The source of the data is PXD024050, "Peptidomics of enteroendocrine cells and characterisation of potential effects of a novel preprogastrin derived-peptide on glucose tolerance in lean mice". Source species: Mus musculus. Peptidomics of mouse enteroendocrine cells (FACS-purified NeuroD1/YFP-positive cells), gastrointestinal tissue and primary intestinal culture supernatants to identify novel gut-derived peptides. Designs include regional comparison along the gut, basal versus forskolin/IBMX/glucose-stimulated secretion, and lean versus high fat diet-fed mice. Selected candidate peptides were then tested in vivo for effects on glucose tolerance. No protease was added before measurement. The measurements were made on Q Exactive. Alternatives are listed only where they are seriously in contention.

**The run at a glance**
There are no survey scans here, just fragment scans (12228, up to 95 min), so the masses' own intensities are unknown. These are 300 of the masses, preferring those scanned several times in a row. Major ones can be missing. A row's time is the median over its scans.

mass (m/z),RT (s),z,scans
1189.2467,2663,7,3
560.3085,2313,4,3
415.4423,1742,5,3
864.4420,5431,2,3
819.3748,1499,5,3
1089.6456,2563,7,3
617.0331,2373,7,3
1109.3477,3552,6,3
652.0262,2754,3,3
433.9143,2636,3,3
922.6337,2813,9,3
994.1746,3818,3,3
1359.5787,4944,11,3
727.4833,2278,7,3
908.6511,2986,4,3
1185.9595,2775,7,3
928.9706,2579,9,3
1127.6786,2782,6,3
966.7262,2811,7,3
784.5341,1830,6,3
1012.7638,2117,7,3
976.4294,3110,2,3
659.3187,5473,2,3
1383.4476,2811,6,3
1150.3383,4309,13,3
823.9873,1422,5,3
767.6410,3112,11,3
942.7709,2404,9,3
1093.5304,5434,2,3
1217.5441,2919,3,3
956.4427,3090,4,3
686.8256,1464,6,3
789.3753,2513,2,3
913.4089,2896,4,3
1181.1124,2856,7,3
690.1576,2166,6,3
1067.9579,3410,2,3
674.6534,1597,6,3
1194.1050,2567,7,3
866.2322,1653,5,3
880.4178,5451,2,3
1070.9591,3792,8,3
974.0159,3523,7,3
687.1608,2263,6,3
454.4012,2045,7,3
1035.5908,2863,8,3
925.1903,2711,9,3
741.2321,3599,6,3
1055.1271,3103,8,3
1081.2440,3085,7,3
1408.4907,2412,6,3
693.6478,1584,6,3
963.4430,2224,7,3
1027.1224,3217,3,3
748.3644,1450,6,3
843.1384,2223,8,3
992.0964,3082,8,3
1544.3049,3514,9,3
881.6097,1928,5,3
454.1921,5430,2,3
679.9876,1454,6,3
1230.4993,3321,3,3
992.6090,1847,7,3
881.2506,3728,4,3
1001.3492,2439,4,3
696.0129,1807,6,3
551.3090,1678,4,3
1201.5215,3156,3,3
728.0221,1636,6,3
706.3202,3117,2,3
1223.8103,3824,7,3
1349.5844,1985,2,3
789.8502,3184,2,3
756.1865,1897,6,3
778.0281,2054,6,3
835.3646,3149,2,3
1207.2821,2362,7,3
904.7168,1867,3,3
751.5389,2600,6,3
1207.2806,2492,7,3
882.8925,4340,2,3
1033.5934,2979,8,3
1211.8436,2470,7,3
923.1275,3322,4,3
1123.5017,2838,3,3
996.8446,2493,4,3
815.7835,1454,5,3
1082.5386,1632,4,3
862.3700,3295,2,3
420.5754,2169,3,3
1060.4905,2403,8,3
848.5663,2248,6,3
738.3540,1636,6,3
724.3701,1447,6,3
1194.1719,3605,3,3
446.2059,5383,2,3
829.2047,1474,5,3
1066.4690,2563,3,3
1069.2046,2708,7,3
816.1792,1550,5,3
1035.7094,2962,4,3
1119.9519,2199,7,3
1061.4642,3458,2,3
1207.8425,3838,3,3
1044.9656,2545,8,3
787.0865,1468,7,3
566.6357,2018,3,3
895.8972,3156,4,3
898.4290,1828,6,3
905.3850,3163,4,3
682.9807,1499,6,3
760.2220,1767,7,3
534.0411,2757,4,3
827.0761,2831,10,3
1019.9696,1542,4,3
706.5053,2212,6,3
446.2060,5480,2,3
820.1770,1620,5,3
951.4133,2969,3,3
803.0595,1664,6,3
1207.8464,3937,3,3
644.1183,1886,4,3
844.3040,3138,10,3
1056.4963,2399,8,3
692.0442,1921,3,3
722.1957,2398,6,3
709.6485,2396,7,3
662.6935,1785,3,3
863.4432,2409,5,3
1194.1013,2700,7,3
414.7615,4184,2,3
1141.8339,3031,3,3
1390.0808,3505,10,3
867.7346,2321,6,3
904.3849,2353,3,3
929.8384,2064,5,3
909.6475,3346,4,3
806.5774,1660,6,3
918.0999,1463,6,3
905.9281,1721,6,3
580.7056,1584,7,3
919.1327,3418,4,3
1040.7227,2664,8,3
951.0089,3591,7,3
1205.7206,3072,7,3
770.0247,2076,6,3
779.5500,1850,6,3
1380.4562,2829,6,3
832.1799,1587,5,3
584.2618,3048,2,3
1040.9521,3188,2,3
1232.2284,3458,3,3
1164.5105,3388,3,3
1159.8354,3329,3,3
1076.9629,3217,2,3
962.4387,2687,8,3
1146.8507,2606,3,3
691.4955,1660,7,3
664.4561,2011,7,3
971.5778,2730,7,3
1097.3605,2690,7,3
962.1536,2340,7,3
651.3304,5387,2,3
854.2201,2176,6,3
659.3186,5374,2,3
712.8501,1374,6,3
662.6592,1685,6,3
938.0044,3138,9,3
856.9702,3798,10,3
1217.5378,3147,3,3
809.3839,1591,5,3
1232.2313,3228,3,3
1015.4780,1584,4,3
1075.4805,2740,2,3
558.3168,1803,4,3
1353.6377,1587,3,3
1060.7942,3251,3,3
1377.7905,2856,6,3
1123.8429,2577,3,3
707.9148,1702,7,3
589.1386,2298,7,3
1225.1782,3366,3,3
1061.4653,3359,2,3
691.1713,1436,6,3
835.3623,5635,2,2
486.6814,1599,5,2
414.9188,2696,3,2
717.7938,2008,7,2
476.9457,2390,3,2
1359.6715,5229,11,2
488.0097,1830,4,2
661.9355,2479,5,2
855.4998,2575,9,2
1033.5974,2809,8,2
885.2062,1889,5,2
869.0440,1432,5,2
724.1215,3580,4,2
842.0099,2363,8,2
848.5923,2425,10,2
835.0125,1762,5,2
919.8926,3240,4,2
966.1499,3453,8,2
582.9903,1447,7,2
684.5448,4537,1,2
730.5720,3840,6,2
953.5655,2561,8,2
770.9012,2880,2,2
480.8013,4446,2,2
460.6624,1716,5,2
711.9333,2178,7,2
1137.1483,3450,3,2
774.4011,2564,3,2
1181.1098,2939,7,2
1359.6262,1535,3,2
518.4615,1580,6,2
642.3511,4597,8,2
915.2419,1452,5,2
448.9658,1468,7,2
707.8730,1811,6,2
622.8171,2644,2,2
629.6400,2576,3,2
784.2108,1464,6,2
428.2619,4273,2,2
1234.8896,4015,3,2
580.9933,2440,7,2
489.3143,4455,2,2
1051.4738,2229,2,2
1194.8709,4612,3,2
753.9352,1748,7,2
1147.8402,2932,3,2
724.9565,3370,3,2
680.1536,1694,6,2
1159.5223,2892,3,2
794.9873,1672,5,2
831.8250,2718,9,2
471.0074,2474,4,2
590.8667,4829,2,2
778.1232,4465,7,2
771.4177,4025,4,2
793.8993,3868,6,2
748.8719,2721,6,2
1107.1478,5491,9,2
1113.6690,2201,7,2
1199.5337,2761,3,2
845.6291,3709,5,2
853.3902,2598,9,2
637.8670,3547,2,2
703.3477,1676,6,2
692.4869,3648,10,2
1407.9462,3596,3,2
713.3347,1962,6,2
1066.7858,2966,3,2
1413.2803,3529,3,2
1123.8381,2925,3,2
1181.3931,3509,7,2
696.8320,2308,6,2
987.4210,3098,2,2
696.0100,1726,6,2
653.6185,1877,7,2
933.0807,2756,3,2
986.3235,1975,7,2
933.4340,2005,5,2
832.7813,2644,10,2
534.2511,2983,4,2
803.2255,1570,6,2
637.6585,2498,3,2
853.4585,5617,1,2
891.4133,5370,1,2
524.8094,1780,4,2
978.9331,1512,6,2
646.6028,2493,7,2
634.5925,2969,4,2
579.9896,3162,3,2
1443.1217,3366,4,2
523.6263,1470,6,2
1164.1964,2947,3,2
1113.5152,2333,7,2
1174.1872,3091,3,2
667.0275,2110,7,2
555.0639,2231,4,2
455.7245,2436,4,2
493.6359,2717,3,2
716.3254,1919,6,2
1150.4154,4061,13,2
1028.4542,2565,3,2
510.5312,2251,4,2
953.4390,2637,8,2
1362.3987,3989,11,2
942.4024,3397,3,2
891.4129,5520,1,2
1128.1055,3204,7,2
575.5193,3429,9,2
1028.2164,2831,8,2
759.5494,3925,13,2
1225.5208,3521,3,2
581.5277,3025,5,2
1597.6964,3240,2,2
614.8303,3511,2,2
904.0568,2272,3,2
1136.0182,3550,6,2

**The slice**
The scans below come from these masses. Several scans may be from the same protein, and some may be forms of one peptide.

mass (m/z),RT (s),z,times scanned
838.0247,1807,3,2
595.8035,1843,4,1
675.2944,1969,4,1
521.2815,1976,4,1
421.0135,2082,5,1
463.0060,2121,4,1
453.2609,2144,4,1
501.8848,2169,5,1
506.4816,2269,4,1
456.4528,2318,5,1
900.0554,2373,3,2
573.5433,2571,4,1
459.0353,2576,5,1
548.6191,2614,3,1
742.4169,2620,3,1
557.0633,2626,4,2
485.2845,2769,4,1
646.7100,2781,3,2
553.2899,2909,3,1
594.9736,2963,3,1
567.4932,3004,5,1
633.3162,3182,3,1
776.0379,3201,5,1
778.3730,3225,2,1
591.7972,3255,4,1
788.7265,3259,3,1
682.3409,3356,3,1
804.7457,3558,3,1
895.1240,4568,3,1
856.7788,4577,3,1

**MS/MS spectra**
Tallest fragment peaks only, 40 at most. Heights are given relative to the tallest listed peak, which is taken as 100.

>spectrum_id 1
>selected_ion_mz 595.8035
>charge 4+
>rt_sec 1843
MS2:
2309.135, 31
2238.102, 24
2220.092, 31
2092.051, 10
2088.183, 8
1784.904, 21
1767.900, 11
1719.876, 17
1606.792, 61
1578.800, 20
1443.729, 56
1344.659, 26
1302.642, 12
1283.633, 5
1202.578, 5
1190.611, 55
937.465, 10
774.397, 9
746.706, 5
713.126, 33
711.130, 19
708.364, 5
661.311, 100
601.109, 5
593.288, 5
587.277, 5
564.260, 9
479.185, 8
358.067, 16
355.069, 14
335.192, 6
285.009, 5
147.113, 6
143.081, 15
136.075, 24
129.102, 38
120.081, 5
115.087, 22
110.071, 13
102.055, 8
Call: AAEQNVSKLHHEVYLPNDTSK
Estimated probability: 99%
Next best: n/a
Annotation: 102.055 [immonium E], 110.071 [immonium H], 115.087 [a2], 129.102 [y1-18], 136.075 [immonium Y], 143.081 [b2], 147.113 [y1], 335.192 [y3], 564.260 [y5], 661.311 [y6], 746.706 [y19^3+], 774.397 [y7], 937.465 [y8], 1302.642 [y11], 1344.659 [b12], 1443.729 [b13], 1578.800 [a14], 1606.792 [b14], 1719.876 [b15], 1767.900 [y15], 2092.051 [y18-17], 2220.092 [y19-18], 2238.102 [y19], 2309.135 [y20]

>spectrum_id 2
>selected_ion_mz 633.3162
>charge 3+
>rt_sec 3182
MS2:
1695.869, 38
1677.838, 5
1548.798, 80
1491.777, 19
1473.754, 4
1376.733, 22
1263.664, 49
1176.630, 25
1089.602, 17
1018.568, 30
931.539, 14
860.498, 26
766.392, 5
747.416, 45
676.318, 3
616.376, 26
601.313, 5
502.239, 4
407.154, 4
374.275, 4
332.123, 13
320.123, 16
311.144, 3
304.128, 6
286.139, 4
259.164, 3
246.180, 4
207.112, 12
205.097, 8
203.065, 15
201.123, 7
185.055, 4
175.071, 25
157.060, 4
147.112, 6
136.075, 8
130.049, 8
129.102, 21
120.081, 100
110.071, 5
Call: DSFGDLSSASAIMGNAKVK
Estimated probability: 99%
Next best: n/a
Annotation: 120.081 [immonium F], 129.102 [y1-18], 147.112 [y1], 175.071 [a2], 185.055 [b2-18], 201.123 [internal LS], 203.065 [b2], 205.097 [internal FG], 246.180 [y2], 286.139 [internal GDL], 320.123 [internal FGD], 332.123 [b3-18], 374.275 [y3], 407.154 [b4], 616.376 [y6], 747.416 [y7], 766.392 [y16-17^2+], 860.498 [y8], 931.539 [y9], 1018.568 [y10], 1089.602 [y11], 1176.630 [y12], 1263.664 [y13], 1473.754 [y15-18], 1491.777 [y15], 1548.798 [y16], 1695.869 [y17]

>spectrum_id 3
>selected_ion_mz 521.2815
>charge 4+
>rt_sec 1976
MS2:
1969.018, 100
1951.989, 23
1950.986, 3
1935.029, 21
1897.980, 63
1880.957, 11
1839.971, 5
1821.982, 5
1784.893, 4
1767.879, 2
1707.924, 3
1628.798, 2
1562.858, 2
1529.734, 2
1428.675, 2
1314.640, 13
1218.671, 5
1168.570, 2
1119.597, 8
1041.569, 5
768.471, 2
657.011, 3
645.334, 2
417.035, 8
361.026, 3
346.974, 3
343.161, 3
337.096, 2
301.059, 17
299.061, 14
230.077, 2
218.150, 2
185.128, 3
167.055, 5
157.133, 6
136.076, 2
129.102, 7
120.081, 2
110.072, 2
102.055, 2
Call: LAIRVTNPNARLRSEENE
Estimated probability: 90%
Next best: n/a
Annotation: 102.055 [immonium E], 157.133 [a2], 185.128 [b2], 657.011 [y17^3+], 768.471 [b7], 1314.640 [y11], 1428.675 [y12], 1529.734 [y13], 1628.798 [y14], 1767.879 [y15-17], 1784.893 [y15], 1880.957 [y16-17], 1897.980 [y16], 1951.989 [y17-17], 1969.018 [y17]

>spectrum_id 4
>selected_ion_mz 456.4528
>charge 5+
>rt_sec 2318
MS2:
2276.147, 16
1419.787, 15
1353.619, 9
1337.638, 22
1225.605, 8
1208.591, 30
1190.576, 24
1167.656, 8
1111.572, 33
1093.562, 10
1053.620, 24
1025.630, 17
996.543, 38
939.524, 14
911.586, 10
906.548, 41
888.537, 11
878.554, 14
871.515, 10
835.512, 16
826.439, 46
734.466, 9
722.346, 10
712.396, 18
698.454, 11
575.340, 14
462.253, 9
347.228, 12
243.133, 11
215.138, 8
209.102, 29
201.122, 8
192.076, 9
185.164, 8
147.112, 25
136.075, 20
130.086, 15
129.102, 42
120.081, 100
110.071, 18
Call: AHGKKVITAFNDGLNHLDSLK
Estimated probability: 99%
Next best: n/a
Annotation: 110.071 [immonium H], 120.081 [immonium F], 129.102 [y1-18], 130.086 [y1-17], 147.112 [y1], 201.122 [internal SL], 209.102 [b2], 215.138 [internal IT], 347.228 [y3], 462.253 [y4], 575.340 [y5], 712.396 [y6], 734.466 [b7], 826.439 [y7], 835.512 [b8], 878.554 [a9], 888.537 [b9-18], 906.548 [b9], 939.524 [y8], 996.543 [y9], 1053.620 [b10], 1093.562 [y10-18], 1111.572 [y10], 1167.656 [b11], 1208.591 [y11-17], 1225.605 [y11]

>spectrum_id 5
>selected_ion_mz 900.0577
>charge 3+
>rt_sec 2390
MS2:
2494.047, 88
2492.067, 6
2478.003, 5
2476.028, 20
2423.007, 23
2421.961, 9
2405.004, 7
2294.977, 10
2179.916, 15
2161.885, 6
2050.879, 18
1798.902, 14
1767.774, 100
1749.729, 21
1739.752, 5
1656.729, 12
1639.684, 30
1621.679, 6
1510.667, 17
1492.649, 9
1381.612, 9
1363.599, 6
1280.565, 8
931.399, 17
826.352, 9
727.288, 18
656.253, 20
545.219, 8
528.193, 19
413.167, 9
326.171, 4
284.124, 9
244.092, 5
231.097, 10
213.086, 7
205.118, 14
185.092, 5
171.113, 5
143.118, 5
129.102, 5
Call: DPIHKTDEETNTEEQPGEEDQAVS
Estimated probability: 99%
Next best: n/a
Annotation: 143.118 [internal AV-28], 171.113 [internal AV], 185.092 [a2], 205.118 [y2], 213.086 [b2], 231.097 [internal ET], 244.092 [internal DQ], 284.124 [internal PGE], 326.171 [b3], 413.167 [internal PGEE], 528.193 [internal PGEED], 656.253 [internal PGEEDQ], 931.399 [y9], 1280.565 [b11], 1363.599 [b12-18], 1381.612 [b12], 1492.649 [b13-18], 1510.667 [b13], 1621.679 [b14-18], 1767.774 [b15], 2050.879 [b18], 2161.885 [b19-18], 2179.916 [b19], 2294.977 [b20], 2405.004 [b21-18], 2423.007 [b21], 2476.028 [b22-18], 2494.047 [b22]

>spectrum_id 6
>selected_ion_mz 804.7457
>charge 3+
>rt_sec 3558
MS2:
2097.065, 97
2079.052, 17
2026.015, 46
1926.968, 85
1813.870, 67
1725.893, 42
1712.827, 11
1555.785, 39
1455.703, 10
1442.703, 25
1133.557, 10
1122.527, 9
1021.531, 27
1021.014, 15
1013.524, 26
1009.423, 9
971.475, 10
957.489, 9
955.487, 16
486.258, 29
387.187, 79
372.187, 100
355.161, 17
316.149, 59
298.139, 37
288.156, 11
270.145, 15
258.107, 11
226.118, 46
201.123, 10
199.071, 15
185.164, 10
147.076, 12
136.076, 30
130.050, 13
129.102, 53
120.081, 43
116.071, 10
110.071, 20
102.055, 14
Call: [Acetyl]-SSVAVLTQESFAEHRSGLVPQQ
Estimated probability: 90%
Next best: n/a
Annotation: 102.055 [a1], 110.071 [immonium H], 120.081 [immonium F], 130.050 [b1], 147.076 [y1], 199.071 [b2-18], 226.118 [internal PQ], 258.107 [y2-17], 288.156 [a3], 298.139 [b3-18], 316.149 [b3], 355.161 [y3-17], 372.187 [y3], 387.187 [b4], 486.258 [b5], 955.487 [y17-17^2+], 957.489 [b9], 971.475 [b18^2+], 1013.524 [y18^2+], 1021.014 [b19^2+], 1133.557 [b21^2+], 1712.827 [y15], 1813.870 [y16], 1926.968 [y17], 2026.015 [y18], 2079.052 [y19-18], 2097.065 [y19]

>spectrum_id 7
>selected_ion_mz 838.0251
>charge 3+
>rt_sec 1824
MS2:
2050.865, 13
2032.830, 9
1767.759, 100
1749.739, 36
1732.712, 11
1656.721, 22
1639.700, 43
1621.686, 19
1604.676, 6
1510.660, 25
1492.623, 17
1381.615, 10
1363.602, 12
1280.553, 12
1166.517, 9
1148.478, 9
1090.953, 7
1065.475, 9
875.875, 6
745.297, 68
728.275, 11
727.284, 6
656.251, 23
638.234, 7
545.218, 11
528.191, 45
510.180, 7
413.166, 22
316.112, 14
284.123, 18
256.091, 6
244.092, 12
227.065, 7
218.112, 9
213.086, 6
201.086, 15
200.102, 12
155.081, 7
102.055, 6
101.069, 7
Compared with scan 5, the neutral mass is about 186.10 Da lighter. The peaks in common include scan 5's b2, b12, b13, b15 and b18. Shifted by that mass: scan 5's y9 to 745.297 (y7 here).
Call: DPIHKTDEETNTEEQPGEEDQA
Estimated probability: 90%
Next best: n/a
Annotation: 101.069 [immonium Q], 102.055 [immonium E], 155.081 [internal PG], 200.102 [y2-18], 201.086 [y2-17], 213.086 [b2], 218.112 [y2], 244.092 [internal DQ], 284.123 [internal PGE], 316.112 [y3-17], 413.166 [internal PGEE], 528.191 [internal PGEED], 656.251 [internal PGEEDQ], 727.284 [y7-18], 728.275 [y7-17], 745.297 [y7], 875.875 [b15-17^2+], 1065.475 [b9], 1166.517 [b10], 1363.602 [b12-18], 1381.615 [b12], 1510.660 [b13], 1621.686 [b14-18], 1639.700 [b14], 1749.739 [b15-18], 1767.759 [b15], 2050.865 [b18]

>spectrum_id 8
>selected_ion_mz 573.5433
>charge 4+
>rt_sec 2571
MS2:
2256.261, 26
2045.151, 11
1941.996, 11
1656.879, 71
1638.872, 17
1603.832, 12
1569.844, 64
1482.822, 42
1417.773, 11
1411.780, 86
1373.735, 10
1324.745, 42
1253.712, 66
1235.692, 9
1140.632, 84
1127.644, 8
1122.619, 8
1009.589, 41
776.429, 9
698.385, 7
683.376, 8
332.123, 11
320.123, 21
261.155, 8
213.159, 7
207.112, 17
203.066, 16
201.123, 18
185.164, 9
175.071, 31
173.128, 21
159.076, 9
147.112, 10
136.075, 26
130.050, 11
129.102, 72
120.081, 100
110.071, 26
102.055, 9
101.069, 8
Relative to scan 2, this peptide measures about 393.22 Da heavier. Recurring here: that scan's b2 and y1. Moved by the same mass: that scan's y6 to 1009.589 (y10 here), y7 to 1140.632 (y11 here), y8 to 1253.712 (y12 here), y9 to 1324.745 (y13 here), y10 to 1411.780 (y14 here).
Call: DSFGDLSSASAIMGNAKVKAHGK
Estimated probability: 99%
Next best: n/a
Annotation: 110.071 [immonium H], 120.081 [immonium F], 129.102 [y1-18], 147.112 [y1], 159.076 [internal SA], 173.128 [internal LS-28], 175.071 [a2], 201.123 [internal LS], 203.066 [b2], 320.123 [internal FGD], 332.123 [b3-18], 776.429 [y16-18^2+], 1009.589 [y10], 1140.632 [y11], 1253.712 [y12], 1324.745 [y13], 1411.780 [y14], 1482.822 [y15], 1569.844 [y16], 1638.872 [y17-18], 1656.879 [y17], 1941.996 [y20]

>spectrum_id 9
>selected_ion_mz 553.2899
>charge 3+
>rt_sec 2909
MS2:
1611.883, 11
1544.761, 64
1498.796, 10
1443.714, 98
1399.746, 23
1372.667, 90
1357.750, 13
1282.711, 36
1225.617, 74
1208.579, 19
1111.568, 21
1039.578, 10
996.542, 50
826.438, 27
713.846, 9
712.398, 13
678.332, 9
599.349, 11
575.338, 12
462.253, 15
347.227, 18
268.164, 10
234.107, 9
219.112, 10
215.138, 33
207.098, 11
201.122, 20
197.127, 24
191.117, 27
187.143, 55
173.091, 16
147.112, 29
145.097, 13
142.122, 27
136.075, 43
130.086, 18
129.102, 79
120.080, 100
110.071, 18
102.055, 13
Relative to scan 4, this peptide measures about 620.38 Da lighter. Shared peaks include scan 4's y3, y4, y5, y6, y7, y9, y10 and y11. Shifted by that mass: that scan's b8 to 215.138 (b2 here).
Call: ITAFNDGLNHLDSLK
Estimated probability: 99%
Next best: n/a
Annotation: 110.071 [immonium H], 120.080 [immonium F], 129.102 [y1-18], 130.086 [y1-17], 145.097 [internal TA-28], 147.112 [y1], 173.091 [internal TA], 187.143 [a2], 191.117 [internal AF-28], 197.127 [b2-18], 201.122 [internal SL], 215.138 [b2], 219.112 [internal AF], 268.164 [b3-18], 347.227 [y3], 462.253 [y4], 575.338 [y5], 678.332 [y12-17^2+], 712.398 [y6], 713.846 [y13-17^2+], 826.438 [y7], 996.542 [y9], 1111.568 [y10], 1208.579 [y11-17], 1225.617 [y11], 1372.667 [y12], 1443.714 [y13], 1544.761 [y14]

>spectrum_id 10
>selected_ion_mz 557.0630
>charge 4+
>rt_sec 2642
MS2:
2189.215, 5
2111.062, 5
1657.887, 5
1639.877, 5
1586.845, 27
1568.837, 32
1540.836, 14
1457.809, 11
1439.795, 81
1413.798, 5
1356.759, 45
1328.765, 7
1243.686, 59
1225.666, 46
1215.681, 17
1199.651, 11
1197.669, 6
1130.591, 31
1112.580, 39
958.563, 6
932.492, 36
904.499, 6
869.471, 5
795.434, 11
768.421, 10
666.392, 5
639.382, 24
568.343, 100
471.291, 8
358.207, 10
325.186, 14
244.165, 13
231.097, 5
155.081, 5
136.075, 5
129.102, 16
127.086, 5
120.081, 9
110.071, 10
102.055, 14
Call: LRVAPEEHPTLLTEAPLNPK
Estimated probability: 99%
Next best: n/a
Annotation: 102.055 [immonium E], 110.071 [immonium H], 127.086 [b2-17^2+], 129.102 [y1-18], 231.097 [internal TE], 244.165 [y2], 325.186 [b6-17^2+], 358.207 [y3], 471.291 [y4], 568.343 [y5], 639.382 [y6], 666.392 [b6], 768.421 [y7], 795.434 [b7], 869.471 [y8], 904.499 [a8], 932.492 [b8], 1112.580 [b10-18], 1130.591 [b10], 1215.681 [a11], 1225.666 [b11-18], 1243.686 [b11], 1328.765 [a12], 1356.759 [b12], 1439.795 [b13-18], 1457.809 [b13], 1568.837 [b14-18], 1586.845 [b14], 1639.877 [b15-18], 1657.887 [b15]

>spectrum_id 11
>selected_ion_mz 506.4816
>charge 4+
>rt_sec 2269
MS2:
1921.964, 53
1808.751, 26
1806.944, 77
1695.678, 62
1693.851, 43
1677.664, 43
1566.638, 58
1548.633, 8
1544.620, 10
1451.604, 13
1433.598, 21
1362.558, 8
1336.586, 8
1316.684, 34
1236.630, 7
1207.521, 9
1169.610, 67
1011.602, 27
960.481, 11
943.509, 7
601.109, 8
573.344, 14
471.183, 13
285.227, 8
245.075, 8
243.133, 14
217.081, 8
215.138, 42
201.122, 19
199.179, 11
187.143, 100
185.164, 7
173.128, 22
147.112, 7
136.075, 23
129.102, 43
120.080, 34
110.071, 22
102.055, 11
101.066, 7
Call: TLIEDDEGKEHWVHAED
Estimated probability: 90%
Next best: n/a
Annotation: 102.055 [immonium E], 110.071 [immonium H], 187.143 [a2], 215.138 [b2], 243.133 [internal IE], 245.075 [y2-18], 471.183 [y4], 1336.586 [y11], 1433.598 [y12-18], 1451.604 [y12], 1548.633 [y13-18], 1566.638 [y13], 1677.664 [y14-18], 1695.678 [y14], 1808.751 [y15]
Further peaks fit a co-eluting peptide: TDIARTEYLSNADERLR/4 at m/z 506.51, with 217.081 [b2], 573.344 [y4], 960.481 [y8], 1236.630 [y10], 1693.851 [y14], 1806.944 [y15], 1921.964 [y16]

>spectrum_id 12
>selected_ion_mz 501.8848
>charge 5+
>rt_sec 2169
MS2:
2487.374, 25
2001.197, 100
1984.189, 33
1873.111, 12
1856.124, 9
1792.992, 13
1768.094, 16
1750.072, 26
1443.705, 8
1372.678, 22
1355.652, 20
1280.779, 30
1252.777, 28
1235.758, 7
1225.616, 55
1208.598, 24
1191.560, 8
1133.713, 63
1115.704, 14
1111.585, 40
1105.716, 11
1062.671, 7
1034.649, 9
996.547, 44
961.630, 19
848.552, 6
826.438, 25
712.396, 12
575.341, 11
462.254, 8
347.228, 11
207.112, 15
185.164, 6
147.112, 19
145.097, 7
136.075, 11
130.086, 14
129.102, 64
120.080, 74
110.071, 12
Compared with scan 4, the neutral mass is about 227.16 Da heavier. The peaks in common include scan 4's y3, y4, y5, y6, y7, y9, y10 and y11. Shifted by that mass: that scan's b7 to 961.630 (b9 here), b8 to 1062.671 (b10 here), b9 to 1133.713 (b11 here), b10 to 1280.779 (b12 here).
Call: VKAHGKKVITAFNDGLNHLDSLK
Estimated probability: 99%
Next best: n/a
Annotation: 110.071 [immonium H], 120.080 [immonium F], 129.102 [y1-18], 130.086 [y1-17], 147.112 [y1], 347.228 [y3], 462.254 [y4], 575.341 [y5], 712.396 [y6], 826.438 [y7], 848.552 [b8], 961.630 [b9], 996.547 [y9], 1062.671 [b10], 1105.716 [a11], 1111.585 [y10], 1115.704 [b11-18], 1133.713 [b11], 1208.598 [y11-17], 1225.616 [y11], 1280.779 [b12], 1355.652 [y12-17], 1372.678 [y12], 1443.705 [y13]

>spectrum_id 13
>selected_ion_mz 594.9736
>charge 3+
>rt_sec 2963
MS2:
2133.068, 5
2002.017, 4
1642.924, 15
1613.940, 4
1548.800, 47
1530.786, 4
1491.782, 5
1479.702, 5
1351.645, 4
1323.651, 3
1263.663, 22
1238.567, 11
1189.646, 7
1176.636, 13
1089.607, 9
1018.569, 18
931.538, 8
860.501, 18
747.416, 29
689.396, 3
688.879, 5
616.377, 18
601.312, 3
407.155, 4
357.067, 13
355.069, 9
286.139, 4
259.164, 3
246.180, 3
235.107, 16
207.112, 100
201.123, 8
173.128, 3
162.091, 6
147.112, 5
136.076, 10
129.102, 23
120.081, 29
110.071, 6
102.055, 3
Relative to scan 2, this peptide measures about 115.03 Da lighter. Recurring here: scan 2's y8, y9, y10, y11, y12, y13, y15 and y16.
Call: SFGDLSSASAIMGNAKVK
Estimated probability: 99%
Next best: n/a
Annotation: 120.081 [immonium F], 129.102 [y1-18], 147.112 [y1], 173.128 [internal LS-28], 201.123 [internal LS], 207.112 [a2], 235.107 [b2], 246.180 [y2], 286.139 [internal GDL], 407.155 [b4], 616.377 [y6], 688.879 [y14^2+], 747.416 [y7], 860.501 [y8], 931.538 [y9], 1018.569 [y10], 1089.607 [y11], 1176.636 [y12], 1263.663 [y13], 1491.782 [y15], 1530.786 [y16-18], 1548.800 [y16]

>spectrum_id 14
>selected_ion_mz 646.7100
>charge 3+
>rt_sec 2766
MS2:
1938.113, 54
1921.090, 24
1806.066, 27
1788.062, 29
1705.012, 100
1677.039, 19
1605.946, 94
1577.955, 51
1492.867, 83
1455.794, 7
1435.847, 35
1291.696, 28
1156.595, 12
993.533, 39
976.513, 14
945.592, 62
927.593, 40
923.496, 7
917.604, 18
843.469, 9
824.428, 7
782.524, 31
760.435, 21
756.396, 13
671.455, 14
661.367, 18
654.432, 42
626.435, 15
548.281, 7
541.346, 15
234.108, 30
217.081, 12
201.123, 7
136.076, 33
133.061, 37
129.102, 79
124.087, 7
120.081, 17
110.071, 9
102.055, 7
Call: RGILTLKYPIEHGIITN
Estimated probability: 90%
Next best: n/a
Annotation: 102.055 [immonium E], 110.071 [immonium H], 133.061 [y1], 136.076 [immonium Y], 217.081 [y2-17], 234.108 [y2], 541.346 [b5], 626.435 [a6], 654.432 [b6], 782.524 [b7], 945.592 [b8], 976.513 [y9-17], 993.533 [y9], 1156.595 [y10], 1705.012 [b15], 1788.062 [b16-18], 1806.066 [b16], 1938.113 [parent]

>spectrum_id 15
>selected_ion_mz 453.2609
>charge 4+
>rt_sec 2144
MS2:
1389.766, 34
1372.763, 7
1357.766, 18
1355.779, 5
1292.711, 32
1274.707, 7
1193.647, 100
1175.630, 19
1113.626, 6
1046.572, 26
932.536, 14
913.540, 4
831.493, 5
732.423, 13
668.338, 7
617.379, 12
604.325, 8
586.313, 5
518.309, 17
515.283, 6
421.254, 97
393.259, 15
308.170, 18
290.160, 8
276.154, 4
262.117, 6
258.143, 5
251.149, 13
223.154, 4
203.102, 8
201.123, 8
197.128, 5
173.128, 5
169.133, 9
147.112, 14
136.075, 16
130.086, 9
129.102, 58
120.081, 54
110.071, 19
Call: HLGLPVFNTVKEAKEK
Estimated probability: 99%
Next best: n/a
Annotation: 110.071 [immonium H], 120.081 [immonium F], 129.102 [y1-18], 130.086 [y1-17], 147.112 [y1], 169.133 [internal PV-28], 173.128 [internal TV-28], 197.128 [internal PV], 201.123 [internal TV], 223.154 [a2], 251.149 [b2], 258.143 [y2-18], 262.117 [internal FN], 276.154 [y2], 290.160 [b3-18], 308.170 [b3], 393.259 [a4], 421.254 [b4], 515.283 [y9-17^2+], 518.309 [b5], 586.313 [y5-18], 604.325 [y5], 617.379 [b6], 732.423 [y6], 831.493 [y7], 932.536 [y8], 1046.572 [y9], 1175.630 [y10-18], 1193.647 [y10], 1274.707 [y11-18], 1292.711 [y11], 1389.766 [y12]

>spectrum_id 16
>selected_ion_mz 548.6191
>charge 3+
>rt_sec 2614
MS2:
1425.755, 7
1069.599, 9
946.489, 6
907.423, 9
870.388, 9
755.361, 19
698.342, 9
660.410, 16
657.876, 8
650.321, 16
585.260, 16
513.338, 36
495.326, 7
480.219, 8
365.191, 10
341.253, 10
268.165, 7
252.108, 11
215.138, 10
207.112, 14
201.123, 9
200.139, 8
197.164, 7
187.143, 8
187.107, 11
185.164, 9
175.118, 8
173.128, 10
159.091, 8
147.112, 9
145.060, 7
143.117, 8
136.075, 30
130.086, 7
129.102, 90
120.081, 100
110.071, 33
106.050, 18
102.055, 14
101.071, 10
Call: KVITAFNDGLNHLDS
Estimated probability: 99%
Next best: n/a
Annotation: 106.050 [y1], 110.071 [immonium H], 120.081 [immonium F], 187.143 [internal IT-28], 215.138 [internal IT], 252.108 [internal NH], 341.253 [b3], 365.191 [internal LNH], 480.219 [internal NHLD], 495.326 [b5-18], 513.338 [b5], 585.260 [y5], 660.410 [b6], 698.342 [y6], 755.361 [y7], 870.388 [y8], 946.489 [b9]

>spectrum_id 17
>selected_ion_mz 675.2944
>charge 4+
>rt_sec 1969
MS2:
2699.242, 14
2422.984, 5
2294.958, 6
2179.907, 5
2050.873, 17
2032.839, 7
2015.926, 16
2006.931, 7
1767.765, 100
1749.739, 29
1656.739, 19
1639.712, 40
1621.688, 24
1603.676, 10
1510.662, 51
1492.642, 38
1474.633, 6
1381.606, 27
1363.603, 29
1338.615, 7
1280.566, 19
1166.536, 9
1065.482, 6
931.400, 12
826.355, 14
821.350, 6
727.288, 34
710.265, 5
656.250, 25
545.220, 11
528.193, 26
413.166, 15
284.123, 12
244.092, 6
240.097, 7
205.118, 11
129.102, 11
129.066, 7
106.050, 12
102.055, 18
The same neutral mass as scan 5, in a different charge state, but 7 min earlier. Shared peaks include scan 5's b13, b15, b18, b19, b20, b21, y2 and y9.
Call: DPIHKTDEETNTEEQPGEEDQAVS
Estimated probability: 99%
Next best: n/a
Annotation: 102.055 [immonium E], 106.050 [y1], 205.118 [y2], 244.092 [internal DQ], 284.123 [internal PGE], 413.166 [internal PGEE], 528.193 [internal PGEED], 656.250 [internal PGEEDQ], 931.400 [y9], 1065.482 [b9], 1166.536 [b10], 1280.566 [b11], 1363.603 [b12-18], 1381.606 [b12], 1492.642 [b13-18], 1510.662 [b13], 1621.688 [b14-18], 1639.712 [b14], 1749.739 [b15-18], 1767.765 [b15], 2032.839 [b18-18], 2050.873 [b18], 2179.907 [b19], 2294.958 [b20], 2422.984 [b21]

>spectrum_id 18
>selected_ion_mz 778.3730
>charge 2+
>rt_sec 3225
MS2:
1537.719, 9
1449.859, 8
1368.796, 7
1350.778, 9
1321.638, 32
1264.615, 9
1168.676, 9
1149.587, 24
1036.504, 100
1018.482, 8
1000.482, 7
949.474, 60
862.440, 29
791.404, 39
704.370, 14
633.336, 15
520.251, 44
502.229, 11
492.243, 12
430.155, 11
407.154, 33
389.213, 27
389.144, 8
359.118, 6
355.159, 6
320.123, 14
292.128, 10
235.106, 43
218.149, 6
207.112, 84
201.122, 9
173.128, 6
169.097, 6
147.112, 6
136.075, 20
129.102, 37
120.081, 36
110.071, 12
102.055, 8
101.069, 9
Against scan 13, the neutral mass is about 227.17 Da lighter. Shared peaks include scan 13's b2, b4 and y1. Moved by the same mass: scan 13's y6 to 389.213 (y4 here), y7 to 520.251 (y5 here), y8 to 633.336 (y6 here), y9 to 704.370 (y7 here), y10 to 791.404 (y8 here).
Call: SFGDLSSASAIMGNAK
Estimated probability: 99%
Next best: n/a
Annotation: 120.081 [immonium F], 129.102 [y1-18], 147.112 [y1], 201.122 [y2-17], 207.112 [a2], 218.149 [y2], 235.106 [b2], 292.128 [b3], 320.123 [internal FGD], 389.144 [b4-18], 389.213 [y4], 407.154 [b4], 502.229 [b5-18], 520.251 [y5], 633.336 [y6], 704.370 [y7], 791.404 [y8], 862.440 [y9], 949.474 [y10], 1018.482 [b11-18], 1149.587 [y12], 1264.615 [y13], 1321.638 [y14]

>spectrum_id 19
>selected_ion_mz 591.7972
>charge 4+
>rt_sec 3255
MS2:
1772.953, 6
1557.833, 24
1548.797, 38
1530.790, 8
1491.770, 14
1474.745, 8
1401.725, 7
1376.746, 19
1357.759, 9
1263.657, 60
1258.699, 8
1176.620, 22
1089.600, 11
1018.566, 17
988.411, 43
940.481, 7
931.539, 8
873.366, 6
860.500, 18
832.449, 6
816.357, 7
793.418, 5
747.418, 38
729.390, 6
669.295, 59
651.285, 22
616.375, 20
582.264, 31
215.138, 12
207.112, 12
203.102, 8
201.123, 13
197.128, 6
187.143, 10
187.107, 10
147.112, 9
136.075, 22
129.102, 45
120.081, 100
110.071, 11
Against scan 2, the neutral mass is about 466.23 Da heavier. Recurring here: that scan's y8, y9, y10, y11, y12, y13, y15 and y16. Shifted by that mass: scan 2's b2 to 669.295 (b5 here).
Call: RYFDSFGDLSSASAIMGNAKVK
Estimated probability: 99%
Next best: n/a
Annotation: 120.081 [immonium F], 129.102 [y1-18], 136.075 [immonium Y], 147.112 [y1], 201.123 [internal LS], 582.264 [b4], 616.375 [y6], 651.285 [b5-18], 669.295 [b5], 747.418 [y7], 816.357 [b6], 860.500 [y8], 931.539 [y9], 988.411 [b8], 1018.566 [y10], 1089.600 [y11], 1176.620 [y12], 1263.657 [y13], 1376.746 [y14], 1474.745 [y15-17], 1491.770 [y15], 1530.790 [y16-18], 1548.797 [y16]

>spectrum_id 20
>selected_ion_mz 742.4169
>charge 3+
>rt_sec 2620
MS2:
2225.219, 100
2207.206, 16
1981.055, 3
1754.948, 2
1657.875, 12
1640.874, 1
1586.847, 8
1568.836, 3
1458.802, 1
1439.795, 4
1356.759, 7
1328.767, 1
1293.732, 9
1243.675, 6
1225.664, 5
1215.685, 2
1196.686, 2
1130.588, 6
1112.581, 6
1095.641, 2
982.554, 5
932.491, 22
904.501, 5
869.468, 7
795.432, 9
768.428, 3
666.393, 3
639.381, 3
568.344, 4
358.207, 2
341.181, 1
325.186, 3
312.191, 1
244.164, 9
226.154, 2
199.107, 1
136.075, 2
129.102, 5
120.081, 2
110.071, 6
Same neutral mass as scan 10, in a different charge state and at about the same time. Shared peaks include that scan's b14, b15, y2, y3, y5, y6, y7 and y8.
Call: LRVAPEEHPTLLTEAPLNPK
Estimated probability: 99%
Next best: n/a
Annotation: 110.071 [immonium H], 129.102 [y1-18], 199.107 [internal PT], 226.154 [y2-18], 244.164 [y2], 312.191 [internal PTL], 325.186 [b6-17^2+], 341.181 [y3-17], 358.207 [y3], 568.344 [y5], 639.381 [y6], 666.393 [b6], 768.428 [y7], 795.432 [b7], 869.468 [y8], 904.501 [a8], 932.491 [b8], 982.554 [y9], 1095.641 [y10], 1112.581 [b10-18], 1130.588 [b10], 1196.686 [y11], 1215.685 [a11], 1225.664 [b11-18], 1243.675 [b11], 1293.732 [y12], 1328.767 [a12], 1356.759 [b12], 1439.795 [b13-18], 1568.836 [b14-18], 1586.847 [b14], 1640.874 [b15-17], 1657.875 [b15], 1754.948 [b16], 2225.219 [parent]

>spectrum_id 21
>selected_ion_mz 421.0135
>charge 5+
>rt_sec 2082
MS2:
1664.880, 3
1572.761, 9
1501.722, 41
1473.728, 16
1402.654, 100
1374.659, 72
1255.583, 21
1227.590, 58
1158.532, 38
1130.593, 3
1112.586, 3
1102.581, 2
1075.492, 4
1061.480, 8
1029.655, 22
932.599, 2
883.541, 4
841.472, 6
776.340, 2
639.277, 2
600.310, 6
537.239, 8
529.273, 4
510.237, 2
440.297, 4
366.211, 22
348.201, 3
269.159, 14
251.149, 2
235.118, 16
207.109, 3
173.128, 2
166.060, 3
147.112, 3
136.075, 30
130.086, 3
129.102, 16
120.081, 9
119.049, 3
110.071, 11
Call: SRHEEHERPPFVAYPHL
Estimated probability: 99%
Next best: n/a
Annotation: 110.071 [immonium H], 120.081 [immonium F], 136.075 [immonium Y], 235.118 [internal PH], 251.149 [y2-18], 269.159 [y2], 348.201 [y3-18], 366.211 [y3], 510.237 [b4], 529.273 [y4], 600.310 [y5], 639.277 [b5], 776.340 [b6], 1061.480 [b8], 1158.532 [b9], 1227.590 [a10], 1255.583 [b10], 1374.659 [a11], 1402.654 [b11], 1473.728 [a12], 1501.722 [b12], 1572.761 [b13]

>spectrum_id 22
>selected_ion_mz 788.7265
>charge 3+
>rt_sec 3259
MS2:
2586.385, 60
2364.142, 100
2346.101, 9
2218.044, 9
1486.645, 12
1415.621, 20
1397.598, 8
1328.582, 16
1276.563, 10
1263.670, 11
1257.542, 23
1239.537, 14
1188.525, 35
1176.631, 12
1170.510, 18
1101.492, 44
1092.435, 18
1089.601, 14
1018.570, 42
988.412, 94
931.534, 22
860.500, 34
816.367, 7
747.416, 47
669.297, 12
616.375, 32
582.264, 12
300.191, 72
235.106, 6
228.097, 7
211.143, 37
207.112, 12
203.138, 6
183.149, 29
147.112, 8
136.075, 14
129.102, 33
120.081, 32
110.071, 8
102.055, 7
Same neutral mass as scan 19, at another charge and at about the same time. The peaks in common include that scan's y6, y7, y8, y9, y10, y11, y12 and y13.
Call: RYFDSFGDLSSASAIMGNAKVK
Estimated probability: 99%
Next best: n/a
Annotation: 120.081 [immonium F], 129.102 [y1-18], 136.075 [immonium Y], 147.112 [y1], 207.112 [internal SF-28], 235.106 [internal SF], 582.264 [b4], 616.375 [y6], 669.297 [b5], 747.416 [y7], 816.367 [b6], 860.500 [y8], 931.534 [y9], 988.412 [b8], 1018.570 [y10], 1089.601 [y11], 1101.492 [b9], 1170.510 [b10-18], 1176.631 [y12], 1188.525 [b10], 1257.542 [b11-18], 1263.670 [y13], 1328.582 [b12-18], 1415.621 [b13-18], 1486.645 [b14-18], 2218.044 [b21], 2364.142 [parent]

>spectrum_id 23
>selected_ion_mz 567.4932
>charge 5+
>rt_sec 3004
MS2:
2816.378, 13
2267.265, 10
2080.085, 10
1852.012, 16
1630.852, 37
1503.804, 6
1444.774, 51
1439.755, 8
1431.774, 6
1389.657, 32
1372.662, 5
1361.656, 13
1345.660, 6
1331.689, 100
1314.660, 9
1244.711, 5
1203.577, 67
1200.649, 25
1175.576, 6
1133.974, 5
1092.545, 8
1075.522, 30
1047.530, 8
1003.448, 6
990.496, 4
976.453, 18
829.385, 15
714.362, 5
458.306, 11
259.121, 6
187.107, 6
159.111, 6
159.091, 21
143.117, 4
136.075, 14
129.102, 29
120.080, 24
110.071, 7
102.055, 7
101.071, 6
Call: DSRRAQDFVQWLMNTKRNRNNIA
Estimated probability: 90%
Next best: n/a
Annotation: 101.071 [immonium Q], 120.080 [immonium F], 159.091 [immonium W], 714.362 [b6], 829.385 [b7], 976.453 [b8], 1047.530 [a9], 1075.522 [b9], 1200.649 [y10], 1203.577 [b10], 1314.660 [y11-17], 1331.689 [y11], 1361.656 [a11], 1389.657 [b11], 1444.774 [y12], 1630.852 [y13]

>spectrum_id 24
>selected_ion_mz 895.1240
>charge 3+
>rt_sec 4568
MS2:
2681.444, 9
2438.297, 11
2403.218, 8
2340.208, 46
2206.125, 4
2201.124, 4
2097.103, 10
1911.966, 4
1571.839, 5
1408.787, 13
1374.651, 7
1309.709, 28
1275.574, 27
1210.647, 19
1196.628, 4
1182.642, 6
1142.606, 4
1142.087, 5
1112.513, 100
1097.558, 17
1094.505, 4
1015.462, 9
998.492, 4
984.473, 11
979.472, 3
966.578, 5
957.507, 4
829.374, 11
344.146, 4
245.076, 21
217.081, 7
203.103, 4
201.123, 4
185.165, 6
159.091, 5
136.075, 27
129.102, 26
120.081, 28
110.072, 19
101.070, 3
Call: DEVGGEALGRLLVVYPWTQRYFD
Estimated probability: 99%
Next best: n/a
Annotation: 101.070 [immonium Q], 120.081 [immonium F], 136.075 [immonium Y], 159.091 [immonium W], 217.081 [a2], 245.076 [b2], 344.146 [b3], 829.374 [y6], 984.473 [b10], 1015.462 [y7], 1094.505 [y8-18], 1097.558 [b11], 1112.513 [y8], 1142.087 [y19^2+], 1182.642 [a12], 1210.647 [b12], 1275.574 [y9], 1309.709 [b13], 1374.651 [y10], 1408.787 [b14], 1571.839 [b15], 2097.103 [y17], 2340.208 [y20], 2403.218 [b21]

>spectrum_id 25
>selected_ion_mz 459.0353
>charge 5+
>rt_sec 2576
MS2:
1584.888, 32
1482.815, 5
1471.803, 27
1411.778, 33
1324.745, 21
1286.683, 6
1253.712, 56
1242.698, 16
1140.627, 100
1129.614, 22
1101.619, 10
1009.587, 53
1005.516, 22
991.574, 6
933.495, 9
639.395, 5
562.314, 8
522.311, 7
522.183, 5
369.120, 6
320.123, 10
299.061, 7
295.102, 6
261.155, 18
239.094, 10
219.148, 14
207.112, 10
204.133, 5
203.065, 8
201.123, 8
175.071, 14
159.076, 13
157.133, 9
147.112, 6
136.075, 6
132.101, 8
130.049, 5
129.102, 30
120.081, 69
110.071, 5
Same neutral mass as scan 8, in a different charge state and at about the same time. Recurring here: scan 8's b2, y1, y10, y11, y12, y13, y14 and y15.
Call: DSFGDLSSASAIMGNAKVKAHGK
Estimated probability: 99%
Next best: n/a
Annotation: 110.071 [immonium H], 120.081 [immonium F], 129.102 [y1-18], 147.112 [y1], 159.076 [internal SA], 175.071 [a2], 201.123 [internal LS], 203.065 [b2], 204.133 [y2], 320.123 [internal FGD], 522.183 [b5], 639.395 [y6], 1009.587 [y10], 1140.627 [y11], 1253.712 [y12], 1324.745 [y13], 1411.778 [y14], 1482.815 [y15]

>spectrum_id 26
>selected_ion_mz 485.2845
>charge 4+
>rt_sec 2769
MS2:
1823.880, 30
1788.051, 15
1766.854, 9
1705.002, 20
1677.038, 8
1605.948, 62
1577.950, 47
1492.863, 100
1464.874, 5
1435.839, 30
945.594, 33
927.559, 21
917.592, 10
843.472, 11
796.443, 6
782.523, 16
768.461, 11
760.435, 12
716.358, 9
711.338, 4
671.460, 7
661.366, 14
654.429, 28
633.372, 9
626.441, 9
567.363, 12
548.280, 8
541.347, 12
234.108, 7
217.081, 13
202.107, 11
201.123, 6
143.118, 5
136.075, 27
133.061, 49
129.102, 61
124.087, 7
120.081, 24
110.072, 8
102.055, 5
The same neutral mass as scan 14, in a different charge state and at about the same time. Shared peaks include that scan's b5, b6, b7, b8, b15, y1 and y2.
Call: RGILTLKYPIEHGIITN
Estimated probability: 90%
Next best: n/a
Annotation: 102.055 [immonium E], 110.072 [immonium H], 133.061 [y1], 136.075 [immonium Y], 217.081 [y2-17], 234.108 [y2], 541.347 [b5], 654.429 [b6], 782.523 [b7], 917.592 [a8], 945.594 [b8], 1705.002 [b15], 1788.051 [b16-18]

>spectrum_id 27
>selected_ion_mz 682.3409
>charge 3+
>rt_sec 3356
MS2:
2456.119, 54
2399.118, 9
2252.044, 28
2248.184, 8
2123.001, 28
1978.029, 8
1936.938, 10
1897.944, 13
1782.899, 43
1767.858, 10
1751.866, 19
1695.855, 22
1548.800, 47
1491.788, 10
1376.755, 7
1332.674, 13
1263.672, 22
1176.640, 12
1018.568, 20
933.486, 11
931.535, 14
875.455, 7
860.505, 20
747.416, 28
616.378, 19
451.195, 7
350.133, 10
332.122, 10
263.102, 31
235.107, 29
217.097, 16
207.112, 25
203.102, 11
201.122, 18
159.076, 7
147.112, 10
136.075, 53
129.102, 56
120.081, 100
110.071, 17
Against scan 2, this peptide measures about 147.07 Da heavier. Shared peaks include that scan's y8, y9, y10, y12, y13, y15, y16 and y17. Moved by the same mass: that scan's b2 to 350.133 (b3 here).
Call: FDSFGDLSSASAIMGNAKVK
Estimated probability: 99%
Next best: n/a
Annotation: 120.081 [immonium F], 129.102 [y1-18], 147.112 [y1], 159.076 [internal SA], 201.122 [internal LS], 235.107 [a2], 263.102 [b2], 332.122 [b3-18], 350.133 [b3], 616.378 [y6], 747.416 [y7], 860.505 [y8], 931.535 [y9], 1018.568 [y10], 1176.640 [y12], 1263.672 [y13], 1376.755 [y14], 1491.788 [y15], 1548.800 [y16], 1695.855 [y17], 1782.899 [y18], 1897.944 [y19]

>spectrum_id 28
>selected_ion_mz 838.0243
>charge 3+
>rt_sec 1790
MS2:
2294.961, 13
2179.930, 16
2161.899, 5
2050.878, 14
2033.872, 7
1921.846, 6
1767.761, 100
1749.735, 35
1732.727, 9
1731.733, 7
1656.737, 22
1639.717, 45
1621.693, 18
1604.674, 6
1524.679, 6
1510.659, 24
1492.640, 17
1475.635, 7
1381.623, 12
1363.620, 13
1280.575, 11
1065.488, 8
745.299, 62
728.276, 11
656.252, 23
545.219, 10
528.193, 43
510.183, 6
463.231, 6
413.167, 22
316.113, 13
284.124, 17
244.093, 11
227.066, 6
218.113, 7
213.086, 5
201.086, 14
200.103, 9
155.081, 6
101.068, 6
The same precursor as scan 7. Shared peaks include that scan's b9, b12, b13, b14, b15, b18, y2 and y7.
Call: DPIHKTDEETNTEEQPGEEDQA
Estimated probability: 99%
Next best: n/a
Annotation: 155.081 [internal PG], 200.103 [y2-18], 201.086 [y2-17], 213.086 [b2], 218.113 [y2], 244.093 [internal DQ], 284.124 [internal PGE], 316.113 [y3-17], 413.167 [internal PGEE], 463.231 [b4], 528.193 [internal PGEED], 656.252 [internal PGEEDQ], 728.276 [y7-17], 745.299 [y7], 1065.488 [b9], 1280.575 [b11], 1363.620 [b12-18], 1381.623 [b12], 1492.640 [b13-18], 1510.659 [b13], 1621.693 [b14-18], 1639.717 [b14], 1749.735 [b15-18], 1767.761 [b15], 1921.846 [b17], 2033.872 [b18-17], 2050.878 [b18], 2161.899 [b19-18], 2179.930 [b19], 2294.961 [b20]

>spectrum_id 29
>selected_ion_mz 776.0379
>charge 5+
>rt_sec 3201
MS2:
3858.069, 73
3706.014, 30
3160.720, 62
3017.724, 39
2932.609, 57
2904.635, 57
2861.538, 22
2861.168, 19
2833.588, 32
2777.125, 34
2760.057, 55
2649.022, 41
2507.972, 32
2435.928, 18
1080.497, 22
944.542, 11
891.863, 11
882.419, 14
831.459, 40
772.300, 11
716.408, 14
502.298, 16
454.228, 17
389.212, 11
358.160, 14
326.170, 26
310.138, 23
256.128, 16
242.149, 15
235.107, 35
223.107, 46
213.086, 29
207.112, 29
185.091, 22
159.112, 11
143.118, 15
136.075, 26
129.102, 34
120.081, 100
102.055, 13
Call: none found

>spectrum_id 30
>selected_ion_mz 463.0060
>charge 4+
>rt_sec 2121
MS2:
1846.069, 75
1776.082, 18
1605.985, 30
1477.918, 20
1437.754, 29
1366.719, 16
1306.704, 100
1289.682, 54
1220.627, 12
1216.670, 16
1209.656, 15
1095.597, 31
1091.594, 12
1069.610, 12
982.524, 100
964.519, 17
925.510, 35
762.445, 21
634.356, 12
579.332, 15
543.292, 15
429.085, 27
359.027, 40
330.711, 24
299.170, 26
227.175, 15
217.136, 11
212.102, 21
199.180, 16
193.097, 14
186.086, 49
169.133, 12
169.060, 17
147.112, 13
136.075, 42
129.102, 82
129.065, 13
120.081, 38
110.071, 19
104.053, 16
Call: GQILMPNIGYGSNKKTK
Estimated probability: 99%
Next best: n/a
Annotation: 104.053 [immonium M], 129.102 [y1-18], 136.075 [immonium Y], 147.112 [y1], 169.060 [b2-17], 186.086 [b2], 199.180 [internal IL-28], 212.102 [internal PN], 227.175 [internal IL], 299.170 [b3], 543.292 [b5], 762.445 [y7], 925.510 [y8], 964.519 [y9-18], 982.524 [y9], 1095.597 [y10], 1209.656 [y11], 1289.682 [y12-17], 1306.704 [y12], 1437.754 [y13]

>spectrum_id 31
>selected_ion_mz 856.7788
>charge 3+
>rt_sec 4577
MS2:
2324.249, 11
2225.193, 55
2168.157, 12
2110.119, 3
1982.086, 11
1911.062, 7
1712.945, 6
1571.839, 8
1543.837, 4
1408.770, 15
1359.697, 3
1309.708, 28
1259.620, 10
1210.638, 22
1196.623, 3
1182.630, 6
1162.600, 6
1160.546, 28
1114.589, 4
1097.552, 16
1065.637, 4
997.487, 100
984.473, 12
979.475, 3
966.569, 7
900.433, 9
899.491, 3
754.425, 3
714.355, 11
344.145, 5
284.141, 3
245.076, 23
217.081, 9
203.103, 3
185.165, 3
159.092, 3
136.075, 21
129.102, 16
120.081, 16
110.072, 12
Compared with scan 24, the neutral mass is about 115.04 Da lighter. Recurring here: scan 24's b2, b3, b10, b11, b12, b13, b14 and b15. Moved by the same mass: scan 24's y6 to 714.355 (y5 here), y7 to 900.433 (y6 here), y8 to 997.487 (y7 here), y9 to 1160.546 (y8 here), y10 to 1259.620 (y9 here).
Call: DEVGGEALGRLLVVYPWTQRYF
Estimated probability: 99%
Next best: n/a
Annotation: 120.081 [immonium F], 136.075 [immonium Y], 159.092 [immonium W], 217.081 [a2], 245.076 [b2], 344.145 [b3], 714.355 [y5], 899.491 [y14^2+], 900.433 [y6], 979.475 [y7-18], 984.473 [b10], 997.487 [y7], 1097.552 [b11], 1160.546 [y8], 1210.638 [b12], 1259.620 [y9], 1309.708 [b13], 1408.770 [b14], 1543.837 [a15], 1571.839 [b15], 1911.062 [y15], 1982.086 [y16], 2168.157 [y18], 2225.193 [y19], 2324.249 [y20]

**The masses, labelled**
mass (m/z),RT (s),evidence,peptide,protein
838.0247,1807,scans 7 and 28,DPIHKTDEETNTEEQPGEEDQA,Defa5
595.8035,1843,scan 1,AAEQNVSKLHHEVYLPNDTSK,Myo7b
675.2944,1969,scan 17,DPIHKTDEETNTEEQPGEEDQAVS,Defa5
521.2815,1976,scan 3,LAIRVTNPNARLRSEENE,Rpl32
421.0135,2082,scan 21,SRHEEHERPPFVAYPHL,Cox6a1
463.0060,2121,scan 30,GQILMPNIGYGSNKKTK,Rpl32
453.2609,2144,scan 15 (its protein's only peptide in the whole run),HLGLPVFNTVKEAKEK,Suclg1 (rests on one peptide)
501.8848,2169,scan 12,VKAHGKKVITAFNDGLNHLDSLK,Hbb-b1 (or a close relative)
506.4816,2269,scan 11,TLIEDDEGKEHWVHAED,Myo7b
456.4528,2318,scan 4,AHGKKVITAFNDGLNHLDSLK,Hbb-b1 (or a close relative)
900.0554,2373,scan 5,DPIHKTDEETNTEEQPGEEDQAVS,Defa5
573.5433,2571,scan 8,DSFGDLSSASAIMGNAKVKAHGK,Hbb-b1 (or a close relative)
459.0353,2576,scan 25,DSFGDLSSASAIMGNAKVKAHGK,Hbb-b1 (or a close relative)
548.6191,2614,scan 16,KVITAFNDGLNHLDS,Hbb-b1 (or a close relative)
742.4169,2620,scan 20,LRVAPEEHPTLLTEAPLNPK,Actc1 (or a close relative)
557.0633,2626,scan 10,LRVAPEEHPTLLTEAPLNPK,Actc1 (or a close relative)
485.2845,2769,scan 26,RGILTLKYPIEHGIITN,Actc1 (or a close relative)
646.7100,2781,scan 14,RGILTLKYPIEHGIITN,Actc1 (or a close relative)
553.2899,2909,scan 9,ITAFNDGLNHLDSLK,Hbb-b1 (or a close relative)
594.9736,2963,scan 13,SFGDLSSASAIMGNAKVK,Hbb-b1 (or a close relative)
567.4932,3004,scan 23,DSRRAQDFVQWLMNTKRNRNNIA,Gcg
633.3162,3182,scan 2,DSFGDLSSASAIMGNAKVK,Hbb-b1 (or a close relative)
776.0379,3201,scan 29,no label,-
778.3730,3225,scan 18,SFGDLSSASAIMGNAK,Hbb-b1 (or a close relative)
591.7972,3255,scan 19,RYFDSFGDLSSASAIMGNAKVK,Hbb-b1 (or a close relative)
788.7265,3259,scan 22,RYFDSFGDLSSASAIMGNAKVK,Hbb-b1 (or a close relative)
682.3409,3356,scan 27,FDSFGDLSSASAIMGNAKVK,Hbb-b1 (or a close relative)
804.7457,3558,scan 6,[Acetyl]-SSVAVLTQESFAEHRSGLVPQQ,Hdlbp
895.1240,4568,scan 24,DEVGGEALGRLLVVYPWTQRYFD,Hbb-b1 (or a close relative)
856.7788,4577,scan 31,DEVGGEALGRLLVVYPWTQRYF,Hbb-b1 (or a close relative)

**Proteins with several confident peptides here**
- Scans 1 and 11: 2 peptides of Unconventional myosin-VIIb (Myo7b, Q99MZ6). These scans cover residues 36-52 and 1788-1808 of its 2113 residues.
- Scans 2, 4, 8, 9, 12, 13, 16, 18, 19, 22, 24, 25, 27 and 31: 12 peptides of Hemoglobin subunit beta-1 (Hbb-b1, P02088). These scans cover residues 22-83 of its 147 residues. 2 of the peptides could also come from a close relative.
- Scans 3 and 30: 2 peptides of Large ribosomal subunit protein eL32 (Rpl32, P62911). These scans cover residues 51-67 and 118-135 of its 135 residues.
- Scans 5, 7, 17 and 28: 2 peptides of Alpha-defensin 5 (Defa5, P28312). These scans cover residues 20-43 of its 93 residues.
- Scans 10, 14, 20 and 26: 2 peptides of Actin, alpha cardiac muscle 1 (Actc1, P68033). These scans cover residues 64-80 and 96-115 of its 377 residues. Each could also come from a close relative.